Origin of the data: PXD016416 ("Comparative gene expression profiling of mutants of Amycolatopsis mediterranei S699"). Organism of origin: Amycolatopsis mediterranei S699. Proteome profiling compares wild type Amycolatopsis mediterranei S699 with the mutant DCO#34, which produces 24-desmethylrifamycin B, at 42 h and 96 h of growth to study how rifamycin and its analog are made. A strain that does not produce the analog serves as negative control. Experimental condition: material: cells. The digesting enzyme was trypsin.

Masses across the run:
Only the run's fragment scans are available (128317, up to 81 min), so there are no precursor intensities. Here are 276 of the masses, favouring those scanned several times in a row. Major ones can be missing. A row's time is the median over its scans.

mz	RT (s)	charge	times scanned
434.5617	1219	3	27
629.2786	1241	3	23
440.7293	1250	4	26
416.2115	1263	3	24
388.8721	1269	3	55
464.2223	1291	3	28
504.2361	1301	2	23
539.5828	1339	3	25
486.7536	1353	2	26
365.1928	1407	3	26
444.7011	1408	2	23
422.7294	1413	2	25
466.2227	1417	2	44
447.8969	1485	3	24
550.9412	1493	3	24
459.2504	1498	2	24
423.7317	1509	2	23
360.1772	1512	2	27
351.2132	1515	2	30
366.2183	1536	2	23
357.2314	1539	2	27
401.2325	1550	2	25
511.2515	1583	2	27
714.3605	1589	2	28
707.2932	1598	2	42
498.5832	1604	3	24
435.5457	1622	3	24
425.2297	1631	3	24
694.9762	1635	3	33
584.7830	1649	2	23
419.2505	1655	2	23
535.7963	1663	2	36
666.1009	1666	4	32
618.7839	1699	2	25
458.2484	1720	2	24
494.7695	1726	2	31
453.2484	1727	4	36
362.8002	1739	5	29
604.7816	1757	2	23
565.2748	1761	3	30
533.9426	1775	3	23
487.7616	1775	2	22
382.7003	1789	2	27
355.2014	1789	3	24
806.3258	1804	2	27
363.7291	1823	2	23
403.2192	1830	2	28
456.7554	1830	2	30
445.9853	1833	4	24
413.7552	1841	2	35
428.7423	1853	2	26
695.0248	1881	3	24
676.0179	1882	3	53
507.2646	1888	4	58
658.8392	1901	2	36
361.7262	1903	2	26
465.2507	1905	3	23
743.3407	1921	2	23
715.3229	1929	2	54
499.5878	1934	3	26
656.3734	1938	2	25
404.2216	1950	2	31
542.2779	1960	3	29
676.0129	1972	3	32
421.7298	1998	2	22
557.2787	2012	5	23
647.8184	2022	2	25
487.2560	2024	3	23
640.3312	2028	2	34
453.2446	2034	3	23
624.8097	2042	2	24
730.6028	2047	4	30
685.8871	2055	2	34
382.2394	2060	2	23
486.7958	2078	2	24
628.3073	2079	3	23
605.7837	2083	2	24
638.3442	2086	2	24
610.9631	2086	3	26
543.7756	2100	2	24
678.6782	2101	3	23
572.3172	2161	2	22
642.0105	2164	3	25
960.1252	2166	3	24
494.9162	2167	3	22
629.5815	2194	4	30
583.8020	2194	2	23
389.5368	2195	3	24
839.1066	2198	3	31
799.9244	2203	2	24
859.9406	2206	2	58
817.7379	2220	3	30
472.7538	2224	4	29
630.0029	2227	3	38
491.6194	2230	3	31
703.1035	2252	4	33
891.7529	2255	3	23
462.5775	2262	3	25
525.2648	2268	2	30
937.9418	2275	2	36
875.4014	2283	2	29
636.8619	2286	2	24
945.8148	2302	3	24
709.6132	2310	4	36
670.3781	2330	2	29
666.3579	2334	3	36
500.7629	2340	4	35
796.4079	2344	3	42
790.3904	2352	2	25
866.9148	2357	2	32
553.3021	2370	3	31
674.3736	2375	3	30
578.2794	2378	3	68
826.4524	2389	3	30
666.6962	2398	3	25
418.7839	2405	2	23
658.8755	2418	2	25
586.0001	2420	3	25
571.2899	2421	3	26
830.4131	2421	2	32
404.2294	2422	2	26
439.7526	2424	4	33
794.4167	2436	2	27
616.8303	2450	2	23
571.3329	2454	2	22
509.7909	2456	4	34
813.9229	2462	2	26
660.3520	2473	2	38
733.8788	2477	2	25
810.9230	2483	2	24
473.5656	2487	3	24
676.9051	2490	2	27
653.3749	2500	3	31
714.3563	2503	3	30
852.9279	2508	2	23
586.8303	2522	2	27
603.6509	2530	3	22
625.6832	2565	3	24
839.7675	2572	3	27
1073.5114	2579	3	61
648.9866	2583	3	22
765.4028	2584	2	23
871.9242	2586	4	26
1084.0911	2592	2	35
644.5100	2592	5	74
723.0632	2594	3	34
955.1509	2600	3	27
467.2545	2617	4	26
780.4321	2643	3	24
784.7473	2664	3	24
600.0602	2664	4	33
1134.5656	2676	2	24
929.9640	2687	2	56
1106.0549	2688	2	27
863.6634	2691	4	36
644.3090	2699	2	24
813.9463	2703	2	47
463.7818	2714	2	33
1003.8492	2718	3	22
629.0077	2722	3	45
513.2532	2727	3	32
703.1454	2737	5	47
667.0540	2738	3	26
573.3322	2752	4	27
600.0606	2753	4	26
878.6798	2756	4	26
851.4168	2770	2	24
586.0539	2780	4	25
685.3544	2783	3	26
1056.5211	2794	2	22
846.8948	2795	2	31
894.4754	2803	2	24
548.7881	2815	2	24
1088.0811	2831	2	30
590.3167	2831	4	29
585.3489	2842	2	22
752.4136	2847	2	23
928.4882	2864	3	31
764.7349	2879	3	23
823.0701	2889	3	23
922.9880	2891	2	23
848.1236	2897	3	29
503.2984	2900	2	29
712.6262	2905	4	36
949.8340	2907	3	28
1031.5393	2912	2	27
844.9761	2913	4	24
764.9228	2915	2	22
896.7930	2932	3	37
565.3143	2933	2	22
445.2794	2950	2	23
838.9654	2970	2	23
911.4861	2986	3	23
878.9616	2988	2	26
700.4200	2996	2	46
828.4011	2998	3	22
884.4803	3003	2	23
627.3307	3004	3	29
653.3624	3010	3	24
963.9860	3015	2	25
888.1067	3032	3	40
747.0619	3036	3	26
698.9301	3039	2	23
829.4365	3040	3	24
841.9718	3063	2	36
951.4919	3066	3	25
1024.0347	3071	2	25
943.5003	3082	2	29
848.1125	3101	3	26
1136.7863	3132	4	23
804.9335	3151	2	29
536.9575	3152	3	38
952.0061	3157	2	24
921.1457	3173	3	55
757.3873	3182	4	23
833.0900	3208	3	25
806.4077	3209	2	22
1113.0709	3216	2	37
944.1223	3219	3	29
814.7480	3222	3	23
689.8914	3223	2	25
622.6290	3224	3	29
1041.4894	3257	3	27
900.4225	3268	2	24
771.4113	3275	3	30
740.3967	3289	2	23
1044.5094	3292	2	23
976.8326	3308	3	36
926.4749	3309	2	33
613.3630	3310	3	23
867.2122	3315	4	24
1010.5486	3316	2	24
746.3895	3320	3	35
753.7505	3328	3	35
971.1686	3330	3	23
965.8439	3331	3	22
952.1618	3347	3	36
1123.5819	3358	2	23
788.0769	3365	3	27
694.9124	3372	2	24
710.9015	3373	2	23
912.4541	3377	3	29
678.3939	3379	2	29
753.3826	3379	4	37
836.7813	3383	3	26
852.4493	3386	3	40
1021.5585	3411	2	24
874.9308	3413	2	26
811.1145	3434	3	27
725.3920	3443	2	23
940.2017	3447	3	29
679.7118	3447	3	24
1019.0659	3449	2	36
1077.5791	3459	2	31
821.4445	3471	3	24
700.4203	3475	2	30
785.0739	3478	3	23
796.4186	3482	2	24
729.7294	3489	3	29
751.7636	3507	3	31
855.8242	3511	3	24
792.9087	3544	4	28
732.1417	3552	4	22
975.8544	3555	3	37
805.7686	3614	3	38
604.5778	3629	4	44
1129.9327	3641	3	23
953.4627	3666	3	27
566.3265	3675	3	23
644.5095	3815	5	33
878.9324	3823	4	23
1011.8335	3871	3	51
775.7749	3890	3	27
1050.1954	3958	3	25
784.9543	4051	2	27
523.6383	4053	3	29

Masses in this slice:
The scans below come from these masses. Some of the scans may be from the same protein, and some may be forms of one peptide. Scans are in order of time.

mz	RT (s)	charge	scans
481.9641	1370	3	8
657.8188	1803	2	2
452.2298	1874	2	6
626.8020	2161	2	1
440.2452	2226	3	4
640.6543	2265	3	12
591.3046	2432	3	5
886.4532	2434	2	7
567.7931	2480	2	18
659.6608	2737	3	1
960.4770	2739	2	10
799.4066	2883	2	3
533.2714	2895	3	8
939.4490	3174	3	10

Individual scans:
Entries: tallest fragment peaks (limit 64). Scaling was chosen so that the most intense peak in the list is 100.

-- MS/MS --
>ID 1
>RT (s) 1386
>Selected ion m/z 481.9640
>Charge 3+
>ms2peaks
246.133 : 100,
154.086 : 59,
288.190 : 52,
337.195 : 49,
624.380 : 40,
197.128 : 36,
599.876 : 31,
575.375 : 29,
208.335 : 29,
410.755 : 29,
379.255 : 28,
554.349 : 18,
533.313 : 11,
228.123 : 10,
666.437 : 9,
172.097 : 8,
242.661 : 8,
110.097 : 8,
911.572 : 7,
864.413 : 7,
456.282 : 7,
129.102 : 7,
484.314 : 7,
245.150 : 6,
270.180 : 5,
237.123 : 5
Sequences that fit: not identified

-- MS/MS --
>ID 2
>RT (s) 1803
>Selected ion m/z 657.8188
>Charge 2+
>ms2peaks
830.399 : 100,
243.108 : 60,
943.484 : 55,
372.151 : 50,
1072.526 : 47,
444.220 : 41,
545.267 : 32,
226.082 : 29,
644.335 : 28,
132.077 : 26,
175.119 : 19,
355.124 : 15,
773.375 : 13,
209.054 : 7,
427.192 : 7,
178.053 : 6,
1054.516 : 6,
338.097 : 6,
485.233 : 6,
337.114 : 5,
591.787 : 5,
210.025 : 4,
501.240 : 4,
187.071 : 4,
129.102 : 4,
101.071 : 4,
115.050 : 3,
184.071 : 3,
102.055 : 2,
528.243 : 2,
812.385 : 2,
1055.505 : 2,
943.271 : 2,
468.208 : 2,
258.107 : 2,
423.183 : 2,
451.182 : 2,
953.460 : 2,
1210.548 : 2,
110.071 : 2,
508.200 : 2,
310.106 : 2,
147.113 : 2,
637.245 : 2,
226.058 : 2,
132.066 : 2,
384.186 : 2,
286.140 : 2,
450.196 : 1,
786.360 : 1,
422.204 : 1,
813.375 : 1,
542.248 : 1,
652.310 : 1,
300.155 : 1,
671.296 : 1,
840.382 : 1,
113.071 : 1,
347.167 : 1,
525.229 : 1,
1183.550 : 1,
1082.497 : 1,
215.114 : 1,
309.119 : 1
Sequences that fit:
1) NQELGEVTPGDR | 99%
Source protein: carbonic anhydrase (RAM_44645, A0A9R0UDY0)
Peak labels: 175.12 [y1] | 347.17 [y3] | 444.22 [y4] | 545.27 [y5] | 644.34 [y6] | 773.38 [y7] | 830.40 [y8] | 943.48 [y9] | 1072.53 [y10] | 243.11 [b2] | 372.15 [b3] | 485.23 [b4] | 671.30 [b6] | 427.19 [y4-NH3] | 528.24 [y5-NH3] | 812.39 [y8-H2O] | 813.38 [y8-NH3] | 1054.52 [y10-H2O] | 1055.51 [y10-NH3] | 1183.55 [y11-NH3] | 591.79 [y11-H2O++] | 226.08 [b2-NH3] | 355.12 [b3-NH3] | 468.21 [b4-NH3] | 525.23 [b5-NH3] | 215.11 [a2] | 187.07 [GE internal] | 258.11 [QE internal] | 286.14 [GEV internal] | 300.16 [ELG internal] | 101.07 [imm(Q)] | 102.06 [imm(E)]

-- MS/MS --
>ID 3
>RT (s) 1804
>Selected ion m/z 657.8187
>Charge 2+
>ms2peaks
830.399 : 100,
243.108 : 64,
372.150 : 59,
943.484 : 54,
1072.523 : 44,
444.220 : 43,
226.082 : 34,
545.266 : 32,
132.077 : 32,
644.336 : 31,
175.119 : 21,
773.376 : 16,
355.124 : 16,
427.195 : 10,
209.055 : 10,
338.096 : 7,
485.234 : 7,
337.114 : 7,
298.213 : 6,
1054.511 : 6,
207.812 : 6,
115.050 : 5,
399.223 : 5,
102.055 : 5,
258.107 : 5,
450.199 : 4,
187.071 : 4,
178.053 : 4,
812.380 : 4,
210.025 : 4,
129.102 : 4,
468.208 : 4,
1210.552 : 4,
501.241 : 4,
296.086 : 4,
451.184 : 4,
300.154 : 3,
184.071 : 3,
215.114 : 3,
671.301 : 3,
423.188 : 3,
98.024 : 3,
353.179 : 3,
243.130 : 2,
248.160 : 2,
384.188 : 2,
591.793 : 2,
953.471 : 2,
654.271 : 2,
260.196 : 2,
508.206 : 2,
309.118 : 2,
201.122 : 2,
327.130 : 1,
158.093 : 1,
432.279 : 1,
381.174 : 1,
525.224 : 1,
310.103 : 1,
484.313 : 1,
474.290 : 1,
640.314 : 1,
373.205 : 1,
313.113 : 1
The same precursor as scan 2 and at about the same time. The peaks in common include scan 2's y1, y4, y5, y6, y7, y8, y9 and y10.
Sequences that fit:
1) NQELGEVTPGDR | 99%
Source protein: carbonic anhydrase (RAM_44645, A0A9R0UDY0)
Peak labels: 175.12 [y1] | 444.22 [y4] | 545.27 [y5] | 644.34 [y6] | 773.38 [y7] | 830.40 [y8] | 943.48 [y9] | 1072.52 [y10] | 243.11 [b2] | 372.15 [b3] | 485.23 [b4] | 671.30 [b6] | 158.09 [y1-NH3] | 427.20 [y4-NH3] | 1054.51 [y10-H2O] | 591.79 [y11-H2O++] | 226.08 [b2-NH3] | 355.12 [b3-NH3] | 468.21 [b4-NH3] | 525.22 [b5-NH3] | 654.27 [b6-NH3] | 215.11 [a2] | 187.07 [GE internal] | 201.12 [VT internal] | 258.11 [QE internal] | 300.15 [ELG internal] | 399.22 [LGEV internal] | 102.06 [imm(E)]

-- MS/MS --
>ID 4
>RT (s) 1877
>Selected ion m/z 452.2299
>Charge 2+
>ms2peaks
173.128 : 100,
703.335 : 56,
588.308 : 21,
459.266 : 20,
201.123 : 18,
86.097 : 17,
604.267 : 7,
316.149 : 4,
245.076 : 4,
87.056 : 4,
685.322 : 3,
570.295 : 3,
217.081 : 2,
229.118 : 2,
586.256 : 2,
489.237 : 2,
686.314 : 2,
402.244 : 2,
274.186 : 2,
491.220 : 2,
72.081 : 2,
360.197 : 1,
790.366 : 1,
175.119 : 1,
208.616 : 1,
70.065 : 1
Sequences that fit:
1) SLDEGQRV | 99%
Source protein: Cold shock protein CspA (RAM_23000, A0A9R0U9V4)
Peak labels: 274.19 [y2] | 402.24 [y3] | 459.27 [y4] | 588.31 [y5] | 703.34 [y6] | 201.12 [b2] | 316.15 [b3] | 570.30 [y5-H2O] | 685.32 [y6-H2O] | 686.31 [y6-NH3] | 173.13 [a2] | 217.08 [DE-CO internal] | 229.12 [LD internal] | 245.08 [DE internal] | 72.08 [imm(V)] | 86.10 [imm(L/I)]

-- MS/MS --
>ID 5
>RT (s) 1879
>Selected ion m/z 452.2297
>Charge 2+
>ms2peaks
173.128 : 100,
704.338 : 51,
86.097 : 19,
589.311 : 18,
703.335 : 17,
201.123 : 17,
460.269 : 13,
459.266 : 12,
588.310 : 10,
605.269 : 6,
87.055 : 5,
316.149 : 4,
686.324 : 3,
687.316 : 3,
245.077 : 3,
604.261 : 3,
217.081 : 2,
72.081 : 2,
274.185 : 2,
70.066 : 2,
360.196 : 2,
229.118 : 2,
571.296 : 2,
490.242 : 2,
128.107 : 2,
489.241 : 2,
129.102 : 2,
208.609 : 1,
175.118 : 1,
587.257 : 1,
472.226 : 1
Same precursor as scan 4 and at about the same time. Recurring here: that scan's b2, b3, y2, y4, y5 and y6.
Sequences that fit:
1) SLDEGQRV | 95%
Source protein: Cold shock protein CspA (RAM_23000, A0A9R0U9V4)
Peak labels: 274.19 [y2] | 459.27 [y4] | 588.31 [y5] | 703.34 [y6] | 201.12 [b2] | 316.15 [b3] | 173.13 [a2] | 217.08 [DE-CO internal] | 229.12 [LD internal] | 245.08 [DE internal] | 72.08 [imm(V)] | 86.10 [imm(L/I)]

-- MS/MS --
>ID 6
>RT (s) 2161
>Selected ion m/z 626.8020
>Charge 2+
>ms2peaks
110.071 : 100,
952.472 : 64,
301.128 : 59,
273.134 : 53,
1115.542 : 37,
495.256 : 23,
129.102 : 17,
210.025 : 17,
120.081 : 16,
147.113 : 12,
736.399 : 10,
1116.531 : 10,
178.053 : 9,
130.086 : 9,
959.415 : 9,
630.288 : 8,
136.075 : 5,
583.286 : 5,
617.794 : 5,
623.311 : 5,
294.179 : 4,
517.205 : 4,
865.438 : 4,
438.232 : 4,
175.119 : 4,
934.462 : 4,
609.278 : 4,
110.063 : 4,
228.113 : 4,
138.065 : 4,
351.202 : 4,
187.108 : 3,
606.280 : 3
Sequences that fit:
1) HYSEIQGSGFK | 99%
Source protein: Cold shock protein CspA (RAM_23000, A0A9R0U9V4)
Peak labels: 147.11 [y1] | 294.18 [y2] | 351.20 [y3] | 438.23 [y4] | 495.26 [y5] | 623.31 [y6] | 736.40 [y7] | 865.44 [y8] | 952.47 [y9] | 1115.54 [y10] | 301.13 [b2] | 517.21 [b4] | 630.29 [b5] | 959.42 [b9] | 129.10 [y1-H2O] | 130.09 [y1-NH3] | 606.28 [y6-NH3] | 934.46 [y9-H2O] | 273.13 [a2] | 617.79 [precursor-H2O++] | 110.07 [imm(H)] | 120.08 [imm(F)] | 136.08 [imm(Y)]

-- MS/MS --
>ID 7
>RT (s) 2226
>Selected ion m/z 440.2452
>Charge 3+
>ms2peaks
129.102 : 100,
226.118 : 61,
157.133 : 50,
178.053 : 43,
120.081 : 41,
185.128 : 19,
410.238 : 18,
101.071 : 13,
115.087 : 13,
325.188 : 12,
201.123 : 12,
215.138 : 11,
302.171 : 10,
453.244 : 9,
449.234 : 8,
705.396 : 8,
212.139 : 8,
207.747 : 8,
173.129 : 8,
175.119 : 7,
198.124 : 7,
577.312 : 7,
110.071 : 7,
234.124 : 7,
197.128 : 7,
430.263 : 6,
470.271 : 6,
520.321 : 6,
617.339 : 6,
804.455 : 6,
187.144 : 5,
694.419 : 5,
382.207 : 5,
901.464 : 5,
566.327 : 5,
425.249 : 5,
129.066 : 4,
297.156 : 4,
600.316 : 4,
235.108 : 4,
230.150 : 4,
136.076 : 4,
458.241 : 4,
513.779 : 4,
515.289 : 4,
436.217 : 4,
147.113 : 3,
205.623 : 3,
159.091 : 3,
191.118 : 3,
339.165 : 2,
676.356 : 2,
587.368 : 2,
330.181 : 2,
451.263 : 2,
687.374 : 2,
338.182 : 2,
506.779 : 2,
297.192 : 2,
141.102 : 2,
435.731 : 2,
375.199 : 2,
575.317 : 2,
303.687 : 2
Sequences that fit: no peptide assigned

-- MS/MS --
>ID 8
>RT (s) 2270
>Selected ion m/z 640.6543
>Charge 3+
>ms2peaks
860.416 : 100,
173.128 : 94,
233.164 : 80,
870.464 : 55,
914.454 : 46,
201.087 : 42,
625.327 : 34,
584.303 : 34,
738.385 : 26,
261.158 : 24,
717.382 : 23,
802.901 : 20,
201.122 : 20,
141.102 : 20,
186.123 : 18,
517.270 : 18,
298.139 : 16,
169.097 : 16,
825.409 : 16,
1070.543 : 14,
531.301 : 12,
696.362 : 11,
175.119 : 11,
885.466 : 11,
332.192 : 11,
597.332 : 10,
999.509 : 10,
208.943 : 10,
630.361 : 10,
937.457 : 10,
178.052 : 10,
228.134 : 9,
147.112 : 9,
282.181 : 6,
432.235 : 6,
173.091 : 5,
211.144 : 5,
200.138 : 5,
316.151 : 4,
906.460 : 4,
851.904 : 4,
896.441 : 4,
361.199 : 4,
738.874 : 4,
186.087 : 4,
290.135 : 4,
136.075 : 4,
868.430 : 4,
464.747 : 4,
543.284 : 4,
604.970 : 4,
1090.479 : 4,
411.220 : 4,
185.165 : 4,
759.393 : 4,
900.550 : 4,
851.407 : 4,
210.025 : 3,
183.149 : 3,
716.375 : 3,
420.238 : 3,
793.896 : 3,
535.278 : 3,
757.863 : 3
Sequences that fit:
1) SLDEGQRVEFEIGQGQK | 99%
Source protein: Cold shock protein CspA (RAM_23000, A0A9R0U9V4)
Peak labels: 147.11 [y1] | 332.19 [y3] | 517.27 [y5] | 630.36 [y6] | 759.39 [y7] | 906.46 [y8] | 738.39 [y13++] | 802.90 [y14++] | 860.42 [y15++] | 201.12 [b2] | 316.15 [b3] | 793.90 [y14-H2O++] | 851.41 [y15-H2O++] | 851.90 [y15-NH3++] | 298.14 [b3-H2O] | 868.43 [b8-NH3] | 173.13 [a2]
Probable second peptide in the scan: IPAEPADELVAR [z=2] - 175.12 [y1] | 211.14 [b2] | 282.18 [b3] | 411.22 [b4] | 870.46 [y8] | 999.51 [y9] | 1070.54 [y10]

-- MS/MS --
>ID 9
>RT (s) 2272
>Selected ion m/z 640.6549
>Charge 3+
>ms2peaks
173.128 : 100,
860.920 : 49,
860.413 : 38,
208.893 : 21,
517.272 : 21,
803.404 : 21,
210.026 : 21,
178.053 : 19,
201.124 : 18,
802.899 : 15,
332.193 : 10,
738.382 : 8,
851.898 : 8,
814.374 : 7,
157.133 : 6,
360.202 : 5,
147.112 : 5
The same precursor as scan 8 and at about the same time. The peaks in common include scan 8's b2, y1, y3, y5, y13++, y14++ and y15++.
Sequences that fit:
1) SLDEGQRVEFEIGQGQK | 90%
Source protein: Cold shock protein CspA (RAM_23000, A0A9R0U9V4)
Peak labels: 147.11 [y1] | 332.19 [y3] | 517.27 [y5] | 738.38 [y13++] | 802.90 [y14++] | 860.41 [y15++] | 201.12 [b2] | 851.90 [y15-NH3++] | 814.37 [b15-H2O++] | 173.13 [a2] | 803.40 [y14++ isotope] | 860.92 [y15++ isotope]

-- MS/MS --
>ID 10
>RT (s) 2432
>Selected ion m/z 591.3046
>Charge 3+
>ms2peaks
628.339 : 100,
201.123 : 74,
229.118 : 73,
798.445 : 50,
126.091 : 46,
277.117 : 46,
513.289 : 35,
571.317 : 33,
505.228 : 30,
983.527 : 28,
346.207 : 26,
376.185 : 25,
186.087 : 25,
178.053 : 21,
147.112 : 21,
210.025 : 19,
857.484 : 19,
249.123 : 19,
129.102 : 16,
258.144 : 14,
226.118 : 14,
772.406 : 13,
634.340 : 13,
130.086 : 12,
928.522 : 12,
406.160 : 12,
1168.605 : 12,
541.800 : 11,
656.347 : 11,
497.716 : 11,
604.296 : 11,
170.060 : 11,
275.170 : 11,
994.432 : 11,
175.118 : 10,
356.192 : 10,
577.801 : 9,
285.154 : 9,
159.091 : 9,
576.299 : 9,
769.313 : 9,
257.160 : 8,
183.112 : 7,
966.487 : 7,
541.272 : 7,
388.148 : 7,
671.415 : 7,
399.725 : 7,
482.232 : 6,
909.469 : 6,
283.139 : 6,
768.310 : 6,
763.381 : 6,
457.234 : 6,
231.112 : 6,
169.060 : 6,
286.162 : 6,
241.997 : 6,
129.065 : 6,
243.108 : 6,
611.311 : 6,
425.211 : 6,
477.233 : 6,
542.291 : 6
Sequences that fit:
1) VEFEIGQGQKGPQAQR | 90%
Source protein: Cold shock protein CspA (RAM_23000, A0A9R0U9V4)
Peak labels: 175.12 [y1] | 656.35 [y6] | 577.80 [y11++] | 634.34 [y12++] | 772.41 [y14++] | 229.12 [b2] | 376.19 [b3] | 505.23 [b4] | 201.12 [a2] | 477.23 [a4] | 243.11 [GQG internal] | 283.14 [GPQ internal] | 356.19 [IGQG internal] | 388.15 [EFE-H2O internal] | 406.16 [EFE internal] | 425.21 [PQAQ internal]

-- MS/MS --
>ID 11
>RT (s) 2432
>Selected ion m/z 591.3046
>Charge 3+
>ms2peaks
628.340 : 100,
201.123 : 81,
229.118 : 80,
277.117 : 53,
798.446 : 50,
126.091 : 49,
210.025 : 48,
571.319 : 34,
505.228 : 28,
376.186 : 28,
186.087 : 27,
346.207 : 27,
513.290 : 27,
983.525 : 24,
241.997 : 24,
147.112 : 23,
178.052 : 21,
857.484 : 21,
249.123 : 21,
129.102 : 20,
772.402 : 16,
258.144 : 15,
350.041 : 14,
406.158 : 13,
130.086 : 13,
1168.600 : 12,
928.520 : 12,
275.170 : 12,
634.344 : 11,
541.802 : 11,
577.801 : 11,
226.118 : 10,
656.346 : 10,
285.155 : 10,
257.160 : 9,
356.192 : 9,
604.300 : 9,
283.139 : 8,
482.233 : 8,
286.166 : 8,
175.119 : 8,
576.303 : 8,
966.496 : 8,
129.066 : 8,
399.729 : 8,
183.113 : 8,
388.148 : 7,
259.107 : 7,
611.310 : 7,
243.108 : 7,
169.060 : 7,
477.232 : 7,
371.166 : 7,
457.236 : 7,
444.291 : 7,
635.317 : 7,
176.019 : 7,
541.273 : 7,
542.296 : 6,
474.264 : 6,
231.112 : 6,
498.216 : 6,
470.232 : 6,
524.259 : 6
The same precursor as scan 10 and at about the same time. Shared peaks include scan 10's b2, b3, b4, y1, y6, y11++, y12++ and y14++.
Sequences that fit:
1) VEFEIGQGQKGPQAQR | 90%
Source protein: Cold shock protein CspA (RAM_23000, A0A9R0U9V4)
Peak labels: 175.12 [y1] | 656.35 [y6] | 577.80 [y11++] | 634.34 [y12++] | 772.40 [y14++] | 229.12 [b2] | 376.19 [b3] | 505.23 [b4] | 201.12 [a2] | 477.23 [a4] | 243.11 [GQG internal] | 283.14 [GPQ internal] | 356.19 [IGQG internal] | 371.17 [GQGQ internal] | 388.15 [EFE-H2O internal] | 406.16 [EFE internal]

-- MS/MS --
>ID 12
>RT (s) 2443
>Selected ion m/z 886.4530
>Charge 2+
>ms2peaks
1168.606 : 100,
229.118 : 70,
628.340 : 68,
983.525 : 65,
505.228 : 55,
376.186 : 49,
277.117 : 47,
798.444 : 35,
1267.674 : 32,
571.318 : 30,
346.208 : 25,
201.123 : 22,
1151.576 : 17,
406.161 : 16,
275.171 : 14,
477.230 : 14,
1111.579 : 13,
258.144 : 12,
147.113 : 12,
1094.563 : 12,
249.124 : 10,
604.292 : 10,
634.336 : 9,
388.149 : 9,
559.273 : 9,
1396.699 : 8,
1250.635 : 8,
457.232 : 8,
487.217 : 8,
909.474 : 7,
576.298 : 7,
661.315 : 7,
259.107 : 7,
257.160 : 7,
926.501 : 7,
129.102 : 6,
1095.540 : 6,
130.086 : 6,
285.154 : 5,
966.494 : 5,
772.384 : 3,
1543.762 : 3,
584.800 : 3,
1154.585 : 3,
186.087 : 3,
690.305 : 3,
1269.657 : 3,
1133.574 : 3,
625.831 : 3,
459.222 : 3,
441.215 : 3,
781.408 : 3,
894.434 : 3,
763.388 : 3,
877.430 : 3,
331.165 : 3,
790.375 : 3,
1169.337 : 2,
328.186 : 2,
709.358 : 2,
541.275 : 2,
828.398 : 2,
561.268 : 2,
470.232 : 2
Same neutral mass as scan 10, at another charge and at about the same time. Recurring here: scan 10's b2, b3, b4 and y12++.
Sequences that fit:
1) VEFEIGQGQKGPQAQR | 75%
Source protein: Cold shock protein CspA (RAM_23000, A0A9R0U9V4), if the peptide is right
Peak labels: 1154.59 [y11] | 1267.67 [y12] | 634.34 [y12++] | 1396.70 [y13] | 1543.76 [y14] | 772.38 [y14++] | 229.12 [b2] | 376.19 [b3] | 505.23 [b4] | 1250.64 [y12-NH3] | 625.83 [y12-NH3++] | 763.39 [y14-H2O++] | 828.40 [y15-NH3++] | 487.22 [b4-H2O] | 201.12 [a2] | 477.23 [a4] | 877.43 [precursor-H2O++] | 388.15 [EFE-H2O internal] | 406.16 [EFE internal]

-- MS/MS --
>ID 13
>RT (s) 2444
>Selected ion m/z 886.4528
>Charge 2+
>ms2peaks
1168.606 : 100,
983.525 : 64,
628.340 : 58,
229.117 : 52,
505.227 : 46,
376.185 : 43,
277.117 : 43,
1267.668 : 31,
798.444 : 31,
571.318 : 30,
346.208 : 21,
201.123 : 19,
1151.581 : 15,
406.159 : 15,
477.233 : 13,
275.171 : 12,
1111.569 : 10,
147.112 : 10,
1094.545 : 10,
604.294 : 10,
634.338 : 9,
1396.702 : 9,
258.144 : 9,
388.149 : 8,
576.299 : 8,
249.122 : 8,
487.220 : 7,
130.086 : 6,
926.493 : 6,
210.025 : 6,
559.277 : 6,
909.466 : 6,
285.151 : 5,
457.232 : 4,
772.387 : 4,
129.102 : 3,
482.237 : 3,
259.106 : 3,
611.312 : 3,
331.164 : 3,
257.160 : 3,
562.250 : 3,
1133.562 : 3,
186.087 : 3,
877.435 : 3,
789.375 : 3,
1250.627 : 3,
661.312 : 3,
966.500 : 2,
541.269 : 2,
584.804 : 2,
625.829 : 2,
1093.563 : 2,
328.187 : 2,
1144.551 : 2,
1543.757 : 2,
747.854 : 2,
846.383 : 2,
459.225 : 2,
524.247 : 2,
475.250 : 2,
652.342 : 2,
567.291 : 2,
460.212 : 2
Same neutral mass as scan 10, at another charge and at about the same time. Recurring here: that scan's b2, b3, b4, y12++ and y14++.
Sequences that fit:
1) VEFEIGQGQKGPQAQR | 60%
Source protein: Cold shock protein CspA (RAM_23000, A0A9R0U9V4), if the peptide is right
Peak labels: 1267.67 [y12] | 634.34 [y12++] | 1396.70 [y13] | 1543.76 [y14] | 772.39 [y14++] | 229.12 [b2] | 376.19 [b3] | 505.23 [b4] | 1250.63 [y12-NH3] | 625.83 [y12-NH3++] | 487.22 [b4-H2O] | 201.12 [a2] | 877.44 [precursor-H2O++]

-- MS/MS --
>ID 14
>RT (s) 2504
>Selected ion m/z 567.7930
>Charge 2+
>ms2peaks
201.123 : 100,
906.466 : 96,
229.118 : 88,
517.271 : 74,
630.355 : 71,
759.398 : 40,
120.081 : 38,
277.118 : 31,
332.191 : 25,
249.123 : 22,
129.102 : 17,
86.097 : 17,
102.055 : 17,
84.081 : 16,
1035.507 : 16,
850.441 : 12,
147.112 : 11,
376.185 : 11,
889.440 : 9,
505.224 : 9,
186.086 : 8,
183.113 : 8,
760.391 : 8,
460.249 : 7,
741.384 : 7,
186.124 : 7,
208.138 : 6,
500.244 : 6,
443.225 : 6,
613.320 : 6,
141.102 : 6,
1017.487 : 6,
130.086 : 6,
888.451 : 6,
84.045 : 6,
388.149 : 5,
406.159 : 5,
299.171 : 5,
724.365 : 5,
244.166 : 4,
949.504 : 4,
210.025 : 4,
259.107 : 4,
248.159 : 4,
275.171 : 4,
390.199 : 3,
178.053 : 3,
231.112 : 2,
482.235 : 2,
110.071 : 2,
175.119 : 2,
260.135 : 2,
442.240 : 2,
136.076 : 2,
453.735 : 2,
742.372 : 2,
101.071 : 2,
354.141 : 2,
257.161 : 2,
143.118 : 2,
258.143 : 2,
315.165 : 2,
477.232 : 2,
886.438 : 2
Compared with scan 10, the neutral mass is about 637.32 Da lighter. The peaks in common include that scan's b2, b3 and b4. Moved by the same mass, divided by the ion's charge: that scan's y14++ to 453.74 (y8++ here).
Sequences that fit:
1) VEFEIGQGQK | 99%
Source protein: Cold shock protein CspA (RAM_23000, A0A9R0U9V4)
Peak labels: 147.11 [y1] | 275.17 [y2] | 332.19 [y3] | 460.25 [y4] | 517.27 [y5] | 630.36 [y6] | 759.40 [y7] | 906.47 [y8] | 453.74 [y8++] | 1035.51 [y9] | 229.12 [b2] | 376.19 [b3] | 505.22 [b4] | 129.10 [y1-H2O] | 130.09 [y1-NH3] | 257.16 [y2-H2O] | 258.14 [y2-NH3] | 315.17 [y3-NH3] | 442.24 [y4-H2O] | 443.23 [y4-NH3] | 500.24 [y5-NH3] | 741.38 [y7-H2O] | 742.37 [y7-NH3] | 888.45 [y8-H2O] | 889.44 [y8-NH3] | 1017.49 [y9-H2O] | 201.12 [a2] | 477.23 [a4] | 186.09 [GQ internal] | 249.12 [EF-CO internal] | 259.11 [EF-H2O internal] | 277.12 [EF internal] | 299.17 [IGQ internal] | 388.15 [EFE-H2O internal] | 390.20 [FEI internal] | 406.16 [EFE internal] | 84.05 [imm(E-H2O)] | 84.08 [imm(K-NH3)] | 86.10 [imm(L/I)] | 101.07 [imm(Q)] | 102.06 [imm(E)] | 120.08 [imm(F)]

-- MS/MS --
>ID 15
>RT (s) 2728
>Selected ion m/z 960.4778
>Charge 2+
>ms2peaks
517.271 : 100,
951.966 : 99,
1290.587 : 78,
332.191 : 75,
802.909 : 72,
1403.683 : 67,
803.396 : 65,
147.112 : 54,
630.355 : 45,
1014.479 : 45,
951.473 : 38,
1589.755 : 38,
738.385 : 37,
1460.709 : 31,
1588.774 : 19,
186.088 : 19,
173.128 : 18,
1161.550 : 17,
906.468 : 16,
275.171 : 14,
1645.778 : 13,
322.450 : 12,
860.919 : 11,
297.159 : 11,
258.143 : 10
The same neutral mass as scan 8, in a different charge state, but 8 min later. The peaks in common include that scan's y1, y3, y5, y6, y8, y13++ and y14++.
Sequences that fit:
1) SLDEGQRVEFEIGQGQK | 99%
Source protein: Cold shock protein CspA (RAM_23000, A0A9R0U9V4)
Peak labels: 147.11 [y1] | 275.17 [y2] | 332.19 [y3] | 517.27 [y5] | 630.36 [y6] | 906.47 [y8] | 738.39 [y13++] | 802.91 [y14++] | 1014.48 [b9] | 1161.55 [b10] | 1290.59 [b11] | 1403.68 [b12] | 1460.71 [b13] | 1588.77 [b14] | 1645.78 [b15] | 258.14 [y2-NH3] | 173.13 [a2] | 951.47 [precursor-H2O++] | 951.97 [precursor-NH3++] | 186.09 [GQ internal]

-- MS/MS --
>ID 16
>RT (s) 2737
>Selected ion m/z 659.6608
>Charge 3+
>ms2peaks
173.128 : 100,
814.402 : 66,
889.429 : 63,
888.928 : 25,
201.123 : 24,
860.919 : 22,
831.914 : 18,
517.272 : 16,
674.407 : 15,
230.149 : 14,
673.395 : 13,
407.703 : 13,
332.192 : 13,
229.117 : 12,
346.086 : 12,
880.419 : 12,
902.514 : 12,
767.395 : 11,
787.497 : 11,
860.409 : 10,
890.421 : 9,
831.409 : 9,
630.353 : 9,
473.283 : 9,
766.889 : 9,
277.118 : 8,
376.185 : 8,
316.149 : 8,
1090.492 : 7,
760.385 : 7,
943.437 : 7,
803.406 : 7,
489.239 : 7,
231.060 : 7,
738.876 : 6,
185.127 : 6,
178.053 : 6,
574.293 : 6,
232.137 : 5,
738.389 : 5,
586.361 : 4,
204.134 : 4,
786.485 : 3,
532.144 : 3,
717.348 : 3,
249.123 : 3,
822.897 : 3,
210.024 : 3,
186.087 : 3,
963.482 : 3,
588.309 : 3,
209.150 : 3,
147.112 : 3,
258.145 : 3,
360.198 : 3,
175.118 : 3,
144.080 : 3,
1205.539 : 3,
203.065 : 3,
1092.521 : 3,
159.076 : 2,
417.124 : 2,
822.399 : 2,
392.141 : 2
Against scan 9, the neutral mass is about 57.02 Da heavier. The peaks in common include that scan's b2, y1, y3 and y5. Shifted by that mass, divided by the ion's charge: scan 9's y13++ to 766.89, y14++ to 831.41, y15++ to 888.93.
Sequences that fit:
1) SLDEGQRVEFE[+57.0215]IGQGQK | 65%
2) SLDEGQRVE[+57.0215]FEIGQGQK | 10%
Too few site-determining ions to place the modification firmly.
Source protein: Cold shock protein CspA (RAM_23000, A0A9R0U9V4), if the peptide is right
Peak labels (best match): 147.11 [y1] | 332.19 [y3] | 517.27 [y5] | 630.35 [y6] | 963.48 [y8] | 1092.52 [y9] | 738.39 [y12++] | 766.89 [y13++] | 831.41 [y14++] | 888.93 [y15++] | 201.12 [b2] | 316.15 [b3] | 258.15 [y2-NH3] | 822.40 [y14-H2O++] | 822.90 [y14-NH3++] | 880.42 [y15-NH3++] | 173.13 [a2] | 186.09 [GQ internal] | 229.12 [LD internal] | 249.12 [EF-CO internal] | 277.12 [EF internal] | 376.19 [VEF internal] | 767.40 [y13++ isotope]

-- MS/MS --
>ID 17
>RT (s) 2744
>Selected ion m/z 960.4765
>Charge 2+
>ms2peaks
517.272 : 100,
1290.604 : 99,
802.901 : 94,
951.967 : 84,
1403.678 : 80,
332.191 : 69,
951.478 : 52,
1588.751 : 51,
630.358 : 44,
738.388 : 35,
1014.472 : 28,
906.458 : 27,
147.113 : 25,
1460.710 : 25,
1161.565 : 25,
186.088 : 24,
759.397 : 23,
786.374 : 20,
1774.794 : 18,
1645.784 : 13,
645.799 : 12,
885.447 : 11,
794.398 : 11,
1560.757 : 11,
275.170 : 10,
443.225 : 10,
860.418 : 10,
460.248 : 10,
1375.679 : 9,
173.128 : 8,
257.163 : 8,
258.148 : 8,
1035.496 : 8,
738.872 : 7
The same precursor as scan 15 and at about the same time. Recurring here: scan 15's y1, y2, y3, y5, y6, y8, y13++ and y14++.
Sequences that fit:
1) SLDEGQRVEFEIGQGQK | 99%
Source protein: Cold shock protein CspA (RAM_23000, A0A9R0U9V4)
Peak labels: 147.11 [y1] | 275.17 [y2] | 332.19 [y3] | 460.25 [y4] | 517.27 [y5] | 630.36 [y6] | 759.40 [y7] | 906.46 [y8] | 1035.50 [y9] | 738.39 [y13++] | 802.90 [y14++] | 860.42 [y15++] | 786.37 [b7] | 885.45 [b8] | 443.23 [b8++] | 1014.47 [b9] | 1161.57 [b10] | 1290.60 [b11] | 645.80 [b11++] | 1403.68 [b12] | 1460.71 [b13] | 1588.75 [b14] | 1645.78 [b15] | 257.16 [y2-H2O] | 258.15 [y2-NH3] | 794.40 [y14-NH3++] | 173.13 [a2] | 1375.68 [a12] | 1560.76 [a14] | 951.48 [precursor-H2O++] | 951.97 [precursor-NH3++] | 186.09 [GQ internal]

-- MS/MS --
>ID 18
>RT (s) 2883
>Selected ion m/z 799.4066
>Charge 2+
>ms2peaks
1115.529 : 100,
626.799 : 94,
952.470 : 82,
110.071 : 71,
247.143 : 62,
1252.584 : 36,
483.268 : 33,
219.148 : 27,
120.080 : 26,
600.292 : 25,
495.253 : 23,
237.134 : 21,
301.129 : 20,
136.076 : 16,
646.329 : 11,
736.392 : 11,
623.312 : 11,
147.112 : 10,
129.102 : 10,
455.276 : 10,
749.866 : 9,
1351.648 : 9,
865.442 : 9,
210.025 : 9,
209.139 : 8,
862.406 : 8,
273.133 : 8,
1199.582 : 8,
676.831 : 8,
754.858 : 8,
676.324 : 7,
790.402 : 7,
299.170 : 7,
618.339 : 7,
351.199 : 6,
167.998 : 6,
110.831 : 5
Relative to scan 6, this peptide measures about 345.21 Da heavier. Recurring here: that scan's y1, y3, y5, y6, y7, y8, y9 and y10. Moved by the same mass: scan 6's b2 to 646.33 (b5 here), b4 to 862.41 (b7 here).
Sequences that fit:
1) VFVHYSEIQGSGFK | 99%
Source protein: Cold shock protein CspA (RAM_23000, A0A9R0U9V4)
Peak labels: 147.11 [y1] | 351.20 [y3] | 495.25 [y5] | 623.31 [y6] | 736.39 [y7] | 865.44 [y8] | 952.47 [y9] | 1115.53 [y10] | 1252.58 [y11] | 626.80 [y11++] | 1351.65 [y12] | 676.32 [y12++] | 749.87 [y13++] | 247.14 [b2] | 483.27 [b4] | 646.33 [b5] | 862.41 [b7] | 129.10 [y1-H2O] | 219.15 [a2] | 455.28 [a4] | 618.34 [a5] | 790.40 [precursor-H2O++] | 209.14 [VH-CO internal] | 237.13 [VH internal] | 273.13 [HY-CO internal] | 299.17 [IQG internal] | 301.13 [HY internal] | 110.07 [imm(H)] | 120.08 [imm(F)] | 136.08 [imm(Y)] | 676.83 [y12++ isotope]

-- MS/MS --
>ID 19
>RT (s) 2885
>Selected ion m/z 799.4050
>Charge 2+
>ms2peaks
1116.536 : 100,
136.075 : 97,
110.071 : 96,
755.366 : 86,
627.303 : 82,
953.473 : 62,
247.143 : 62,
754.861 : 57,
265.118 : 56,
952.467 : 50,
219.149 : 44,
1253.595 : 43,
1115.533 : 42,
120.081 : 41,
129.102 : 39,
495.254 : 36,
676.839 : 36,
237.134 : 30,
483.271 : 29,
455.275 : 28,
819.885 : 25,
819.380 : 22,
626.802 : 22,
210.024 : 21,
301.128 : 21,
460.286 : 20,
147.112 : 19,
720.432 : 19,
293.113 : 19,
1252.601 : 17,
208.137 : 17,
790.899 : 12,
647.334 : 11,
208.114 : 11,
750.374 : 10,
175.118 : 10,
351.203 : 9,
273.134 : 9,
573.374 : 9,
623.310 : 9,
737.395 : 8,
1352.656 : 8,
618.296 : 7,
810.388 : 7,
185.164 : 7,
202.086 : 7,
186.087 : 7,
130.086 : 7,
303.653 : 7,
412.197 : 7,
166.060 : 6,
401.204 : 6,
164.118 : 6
The same precursor as scan 18 and at about the same time. Shared peaks include that scan's y1, y3, y5, y6, y9, y10, y11 and y11++.
Sequences that fit:
1) VFVHYSEIQGSGFK | 99%
Source protein: Cold shock protein CspA (RAM_23000, A0A9R0U9V4)
Peak labels: 147.11 [y1] | 351.20 [y3] | 495.25 [y5] | 623.31 [y6] | 952.47 [y9] | 1115.53 [y10] | 1252.60 [y11] | 626.80 [y11++] | 247.14 [b2] | 483.27 [b4] | 129.10 [y1-H2O] | 130.09 [y1-NH3] | 219.15 [a2] | 455.28 [a4] | 790.90 [precursor-NH3++] | 110.07 [imm(H)] | 120.08 [imm(F)] | 136.08 [imm(Y)]

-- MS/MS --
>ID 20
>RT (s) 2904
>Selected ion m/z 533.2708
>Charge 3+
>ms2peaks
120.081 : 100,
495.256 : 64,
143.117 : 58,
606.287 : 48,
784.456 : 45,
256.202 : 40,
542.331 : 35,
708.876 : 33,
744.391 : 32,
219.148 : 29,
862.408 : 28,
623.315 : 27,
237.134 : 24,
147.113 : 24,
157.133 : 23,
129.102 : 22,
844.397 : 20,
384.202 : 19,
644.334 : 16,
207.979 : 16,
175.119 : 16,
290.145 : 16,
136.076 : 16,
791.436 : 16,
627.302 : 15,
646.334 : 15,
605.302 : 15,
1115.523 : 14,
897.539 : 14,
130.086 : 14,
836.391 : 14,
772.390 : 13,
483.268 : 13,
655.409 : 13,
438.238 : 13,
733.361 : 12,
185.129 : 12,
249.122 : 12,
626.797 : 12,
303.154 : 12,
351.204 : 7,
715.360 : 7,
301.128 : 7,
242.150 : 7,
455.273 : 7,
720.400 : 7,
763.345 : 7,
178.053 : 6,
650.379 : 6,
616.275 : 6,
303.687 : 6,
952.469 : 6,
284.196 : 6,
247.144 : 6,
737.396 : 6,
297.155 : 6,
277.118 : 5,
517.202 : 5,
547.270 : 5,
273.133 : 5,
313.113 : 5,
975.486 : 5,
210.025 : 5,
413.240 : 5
The same neutral mass as scan 19, in a different charge state and at about the same time. Recurring here: that scan's b4, y1, y3, y5, y6, y9, y10 and y11++.
Sequences that fit:
1) VFVHYSEIQGSGFK | 99%
Source protein: Cold shock protein CspA (RAM_23000, A0A9R0U9V4)
Peak labels: 147.11 [y1] | 351.20 [y3] | 438.24 [y4] | 495.26 [y5] | 623.32 [y6] | 952.47 [y9] | 1115.52 [y10] | 626.80 [y11++] | 247.14 [b2] | 483.27 [b4] | 646.33 [b5] | 733.36 [b6] | 862.41 [b7] | 975.49 [b8] | 129.10 [y1-H2O] | 130.09 [y1-NH3] | 605.30 [y6-H2O] | 606.29 [y6-NH3] | 303.15 [y6-H2O++] | 715.36 [b6-H2O] | 844.40 [b7-H2O] | 219.15 [a2] | 455.27 [a4] | 237.13 [VH internal] | 242.15 [IQ internal] | 273.13 [HY-CO internal] | 301.13 [HY internal] | 384.20 [FVH internal] | 517.20 [HYSE internal] | 120.08 [imm(F)] | 136.08 [imm(Y)] | 627.30 [y11++ isotope]

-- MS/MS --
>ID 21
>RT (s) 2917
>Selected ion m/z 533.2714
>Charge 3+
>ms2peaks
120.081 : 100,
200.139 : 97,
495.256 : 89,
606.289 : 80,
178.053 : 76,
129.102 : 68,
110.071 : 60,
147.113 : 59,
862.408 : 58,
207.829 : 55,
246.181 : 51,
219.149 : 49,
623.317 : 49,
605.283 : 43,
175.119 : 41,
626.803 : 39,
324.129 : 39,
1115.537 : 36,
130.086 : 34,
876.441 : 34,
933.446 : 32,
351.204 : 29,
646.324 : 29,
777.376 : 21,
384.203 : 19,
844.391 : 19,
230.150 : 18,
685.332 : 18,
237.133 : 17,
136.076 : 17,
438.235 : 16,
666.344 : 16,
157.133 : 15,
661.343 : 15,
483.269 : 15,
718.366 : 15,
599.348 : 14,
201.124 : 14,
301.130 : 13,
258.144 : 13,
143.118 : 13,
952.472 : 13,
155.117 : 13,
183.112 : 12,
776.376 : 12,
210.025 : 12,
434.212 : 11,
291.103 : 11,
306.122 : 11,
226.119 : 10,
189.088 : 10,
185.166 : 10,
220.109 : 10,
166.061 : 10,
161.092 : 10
The same precursor as scan 20 and at about the same time. The peaks in common include that scan's y1, y3, y4, y5, y6, y9, y10 and y11++.
Sequences that fit:
1) VFVHYSEIQGSGFK | 99%
Source protein: Cold shock protein CspA (RAM_23000, A0A9R0U9V4)
Peak labels: 147.11 [y1] | 351.20 [y3] | 438.24 [y4] | 495.26 [y5] | 623.32 [y6] | 952.47 [y9] | 1115.54 [y10] | 626.80 [y11++] | 483.27 [b4] | 862.41 [b7] | 129.10 [y1-H2O] | 130.09 [y1-NH3] | 606.29 [y6-NH3] | 844.39 [b7-H2O] | 219.15 [a2] | 237.13 [VH internal] | 301.13 [HY internal] | 384.20 [FVH internal] | 110.07 [imm(H)] | 120.08 [imm(F)] | 136.08 [imm(Y)]

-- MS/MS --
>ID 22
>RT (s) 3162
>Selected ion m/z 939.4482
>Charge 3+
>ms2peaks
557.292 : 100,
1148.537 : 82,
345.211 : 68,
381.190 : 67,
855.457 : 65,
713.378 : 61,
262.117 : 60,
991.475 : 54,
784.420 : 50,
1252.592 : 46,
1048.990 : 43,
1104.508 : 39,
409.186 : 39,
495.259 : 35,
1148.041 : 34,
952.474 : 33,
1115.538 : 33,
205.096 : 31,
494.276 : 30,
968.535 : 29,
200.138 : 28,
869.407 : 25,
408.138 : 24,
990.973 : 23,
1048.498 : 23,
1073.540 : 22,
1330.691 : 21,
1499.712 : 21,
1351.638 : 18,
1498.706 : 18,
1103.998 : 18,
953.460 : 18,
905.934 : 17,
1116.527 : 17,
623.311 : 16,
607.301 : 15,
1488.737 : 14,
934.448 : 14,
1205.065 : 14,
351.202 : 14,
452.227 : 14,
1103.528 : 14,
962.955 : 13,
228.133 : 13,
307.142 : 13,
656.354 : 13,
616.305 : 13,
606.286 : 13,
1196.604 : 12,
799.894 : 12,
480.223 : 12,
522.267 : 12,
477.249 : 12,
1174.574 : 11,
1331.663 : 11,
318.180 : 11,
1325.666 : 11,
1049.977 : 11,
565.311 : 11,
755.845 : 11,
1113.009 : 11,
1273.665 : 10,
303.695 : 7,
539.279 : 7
Against scan 18, this peptide measures about 1218.52 Da heavier. Recurring here: scan 18's y3, y5, y6, y9, y10, y11 and y12.
Sequences that fit:
1) GFGFIAQDGGGPDVFVHYSEIQGSGFK | 99%
Source protein: Cold shock protein CspA (RAM_23000, A0A9R0U9V4)
Peak labels: 351.20 [y3] | 495.26 [y5] | 623.31 [y6] | 952.47 [y9] | 1115.54 [y10] | 1252.59 [y11] | 1351.64 [y12] | 1498.71 [y13] | 990.97 [y19++] | 1048.50 [y20++] | 1148.04 [y22++] | 205.10 [b2] | 262.12 [b3] | 409.19 [b4] | 522.27 [b5] | 1104.51 [b12] | 477.25 [y5-H2O] | 606.29 [y6-NH3] | 934.45 [y9-H2O] | 953.46 [y18-H2O++] | 1103.53 [y21-H2O++] | 1104.00 [y21-NH3++] | 381.19 [a4] | 494.28 [a5] | 318.18 [GFI internal] | 991.48 [y19++ isotope] | 1148.54 [y22++ isotope] | 1499.71 [y13 isotope]

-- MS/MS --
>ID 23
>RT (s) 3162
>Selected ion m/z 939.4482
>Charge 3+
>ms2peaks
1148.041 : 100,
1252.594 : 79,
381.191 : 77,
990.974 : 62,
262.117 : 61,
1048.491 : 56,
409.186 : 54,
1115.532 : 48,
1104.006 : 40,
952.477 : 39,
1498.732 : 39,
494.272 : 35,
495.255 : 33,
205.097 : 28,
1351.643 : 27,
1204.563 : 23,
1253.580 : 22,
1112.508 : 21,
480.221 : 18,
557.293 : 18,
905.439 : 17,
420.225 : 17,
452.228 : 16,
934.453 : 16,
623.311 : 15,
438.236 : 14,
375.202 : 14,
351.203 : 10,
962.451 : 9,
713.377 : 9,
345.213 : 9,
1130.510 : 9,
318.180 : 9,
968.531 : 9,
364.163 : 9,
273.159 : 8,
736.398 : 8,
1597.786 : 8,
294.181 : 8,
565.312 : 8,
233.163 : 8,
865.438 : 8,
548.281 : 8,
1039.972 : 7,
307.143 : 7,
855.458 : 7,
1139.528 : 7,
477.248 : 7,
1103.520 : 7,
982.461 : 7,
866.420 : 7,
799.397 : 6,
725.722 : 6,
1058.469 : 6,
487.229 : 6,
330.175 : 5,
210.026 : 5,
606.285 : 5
Same precursor as scan 22 and at about the same time. Recurring here: scan 22's y9, y10, y11, y12, y13, y19++, y20++ and y22++.
Sequences that fit:
1) GFGFIAQDGGGPDVFVHYSEIQGSGFK | 99%
Source protein: Cold shock protein CspA (RAM_23000, A0A9R0U9V4)
Peak labels: 294.18 [y2] | 351.20 [y3] | 438.24 [y4] | 495.26 [y5] | 623.31 [y6] | 736.40 [y7] | 865.44 [y8] | 952.48 [y9] | 1115.53 [y10] | 1252.59 [y11] | 1351.64 [y12] | 1498.73 [y13] | 1597.79 [y14] | 799.40 [y14++] | 905.44 [y16++] | 962.45 [y18++] | 990.97 [y19++] | 1048.49 [y20++] | 1112.51 [y21++] | 1148.04 [y22++] | 1204.56 [y23++] | 205.10 [b2] | 262.12 [b3] | 409.19 [b4] | 420.23 [y4-H2O] | 477.25 [y5-H2O] | 606.29 [y6-NH3] | 934.45 [y9-H2O] | 982.46 [y19-NH3++] | 1039.97 [y20-NH3++] | 1103.52 [y21-H2O++] | 1104.01 [y21-NH3++] | 1139.53 [y22-NH3++] | 1253.58 [b25-NH3++] | 381.19 [a4] | 318.18 [GFI internal] | 487.23 [VHYS internal]

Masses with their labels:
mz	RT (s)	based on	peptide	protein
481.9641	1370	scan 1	unknown	-
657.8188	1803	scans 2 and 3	NQELGEVTPGDR	carbonic anhydrase (A0A9R0UDY0)
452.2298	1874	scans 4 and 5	SLDEGQRV	Cold shock protein CspA (A0A9R0U9V4)
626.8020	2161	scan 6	HYSEIQGSGFK	Cold shock protein CspA (A0A9R0U9V4)
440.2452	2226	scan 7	unknown	-
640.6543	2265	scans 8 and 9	SLDEGQRVEFEIGQGQK	Cold shock protein CspA (A0A9R0U9V4)
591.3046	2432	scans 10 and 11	VEFEIGQGQKGPQAQR	Cold shock protein CspA (A0A9R0U9V4)
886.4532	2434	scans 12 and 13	VEFEIGQGQKGPQAQR (uncertain)	Cold shock protein CspA (A0A9R0U9V4), if the peptide is right
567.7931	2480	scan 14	VEFEIGQGQK	Cold shock protein CspA (A0A9R0U9V4)
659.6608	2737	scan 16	SLDEGQRVEFE[+57.0215]IGQGQK (uncertain)	Cold shock protein CspA (A0A9R0U9V4), if the peptide is right
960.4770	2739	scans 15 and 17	SLDEGQRVEFEIGQGQK	Cold shock protein CspA (A0A9R0U9V4)
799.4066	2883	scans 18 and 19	VFVHYSEIQGSGFK	Cold shock protein CspA (A0A9R0U9V4)
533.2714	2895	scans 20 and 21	VFVHYSEIQGSGFK	Cold shock protein CspA (A0A9R0U9V4)
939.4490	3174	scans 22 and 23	GFGFIAQDGGGPDVFVHYSEIQGSGFK	Cold shock protein CspA (A0A9R0U9V4)

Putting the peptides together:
- Scans 4, 5, 6, 8, 9, 10, 11, 14, 15, 17, 18, 19, 20, 21, 22 and 23: 7 peptides of Cold shock protein CspA (RAM_23000, A0A9R0U9V4). These scans cover residues 14-63 of its 67 residues. Scans 12, 13 and 16 may belong here too.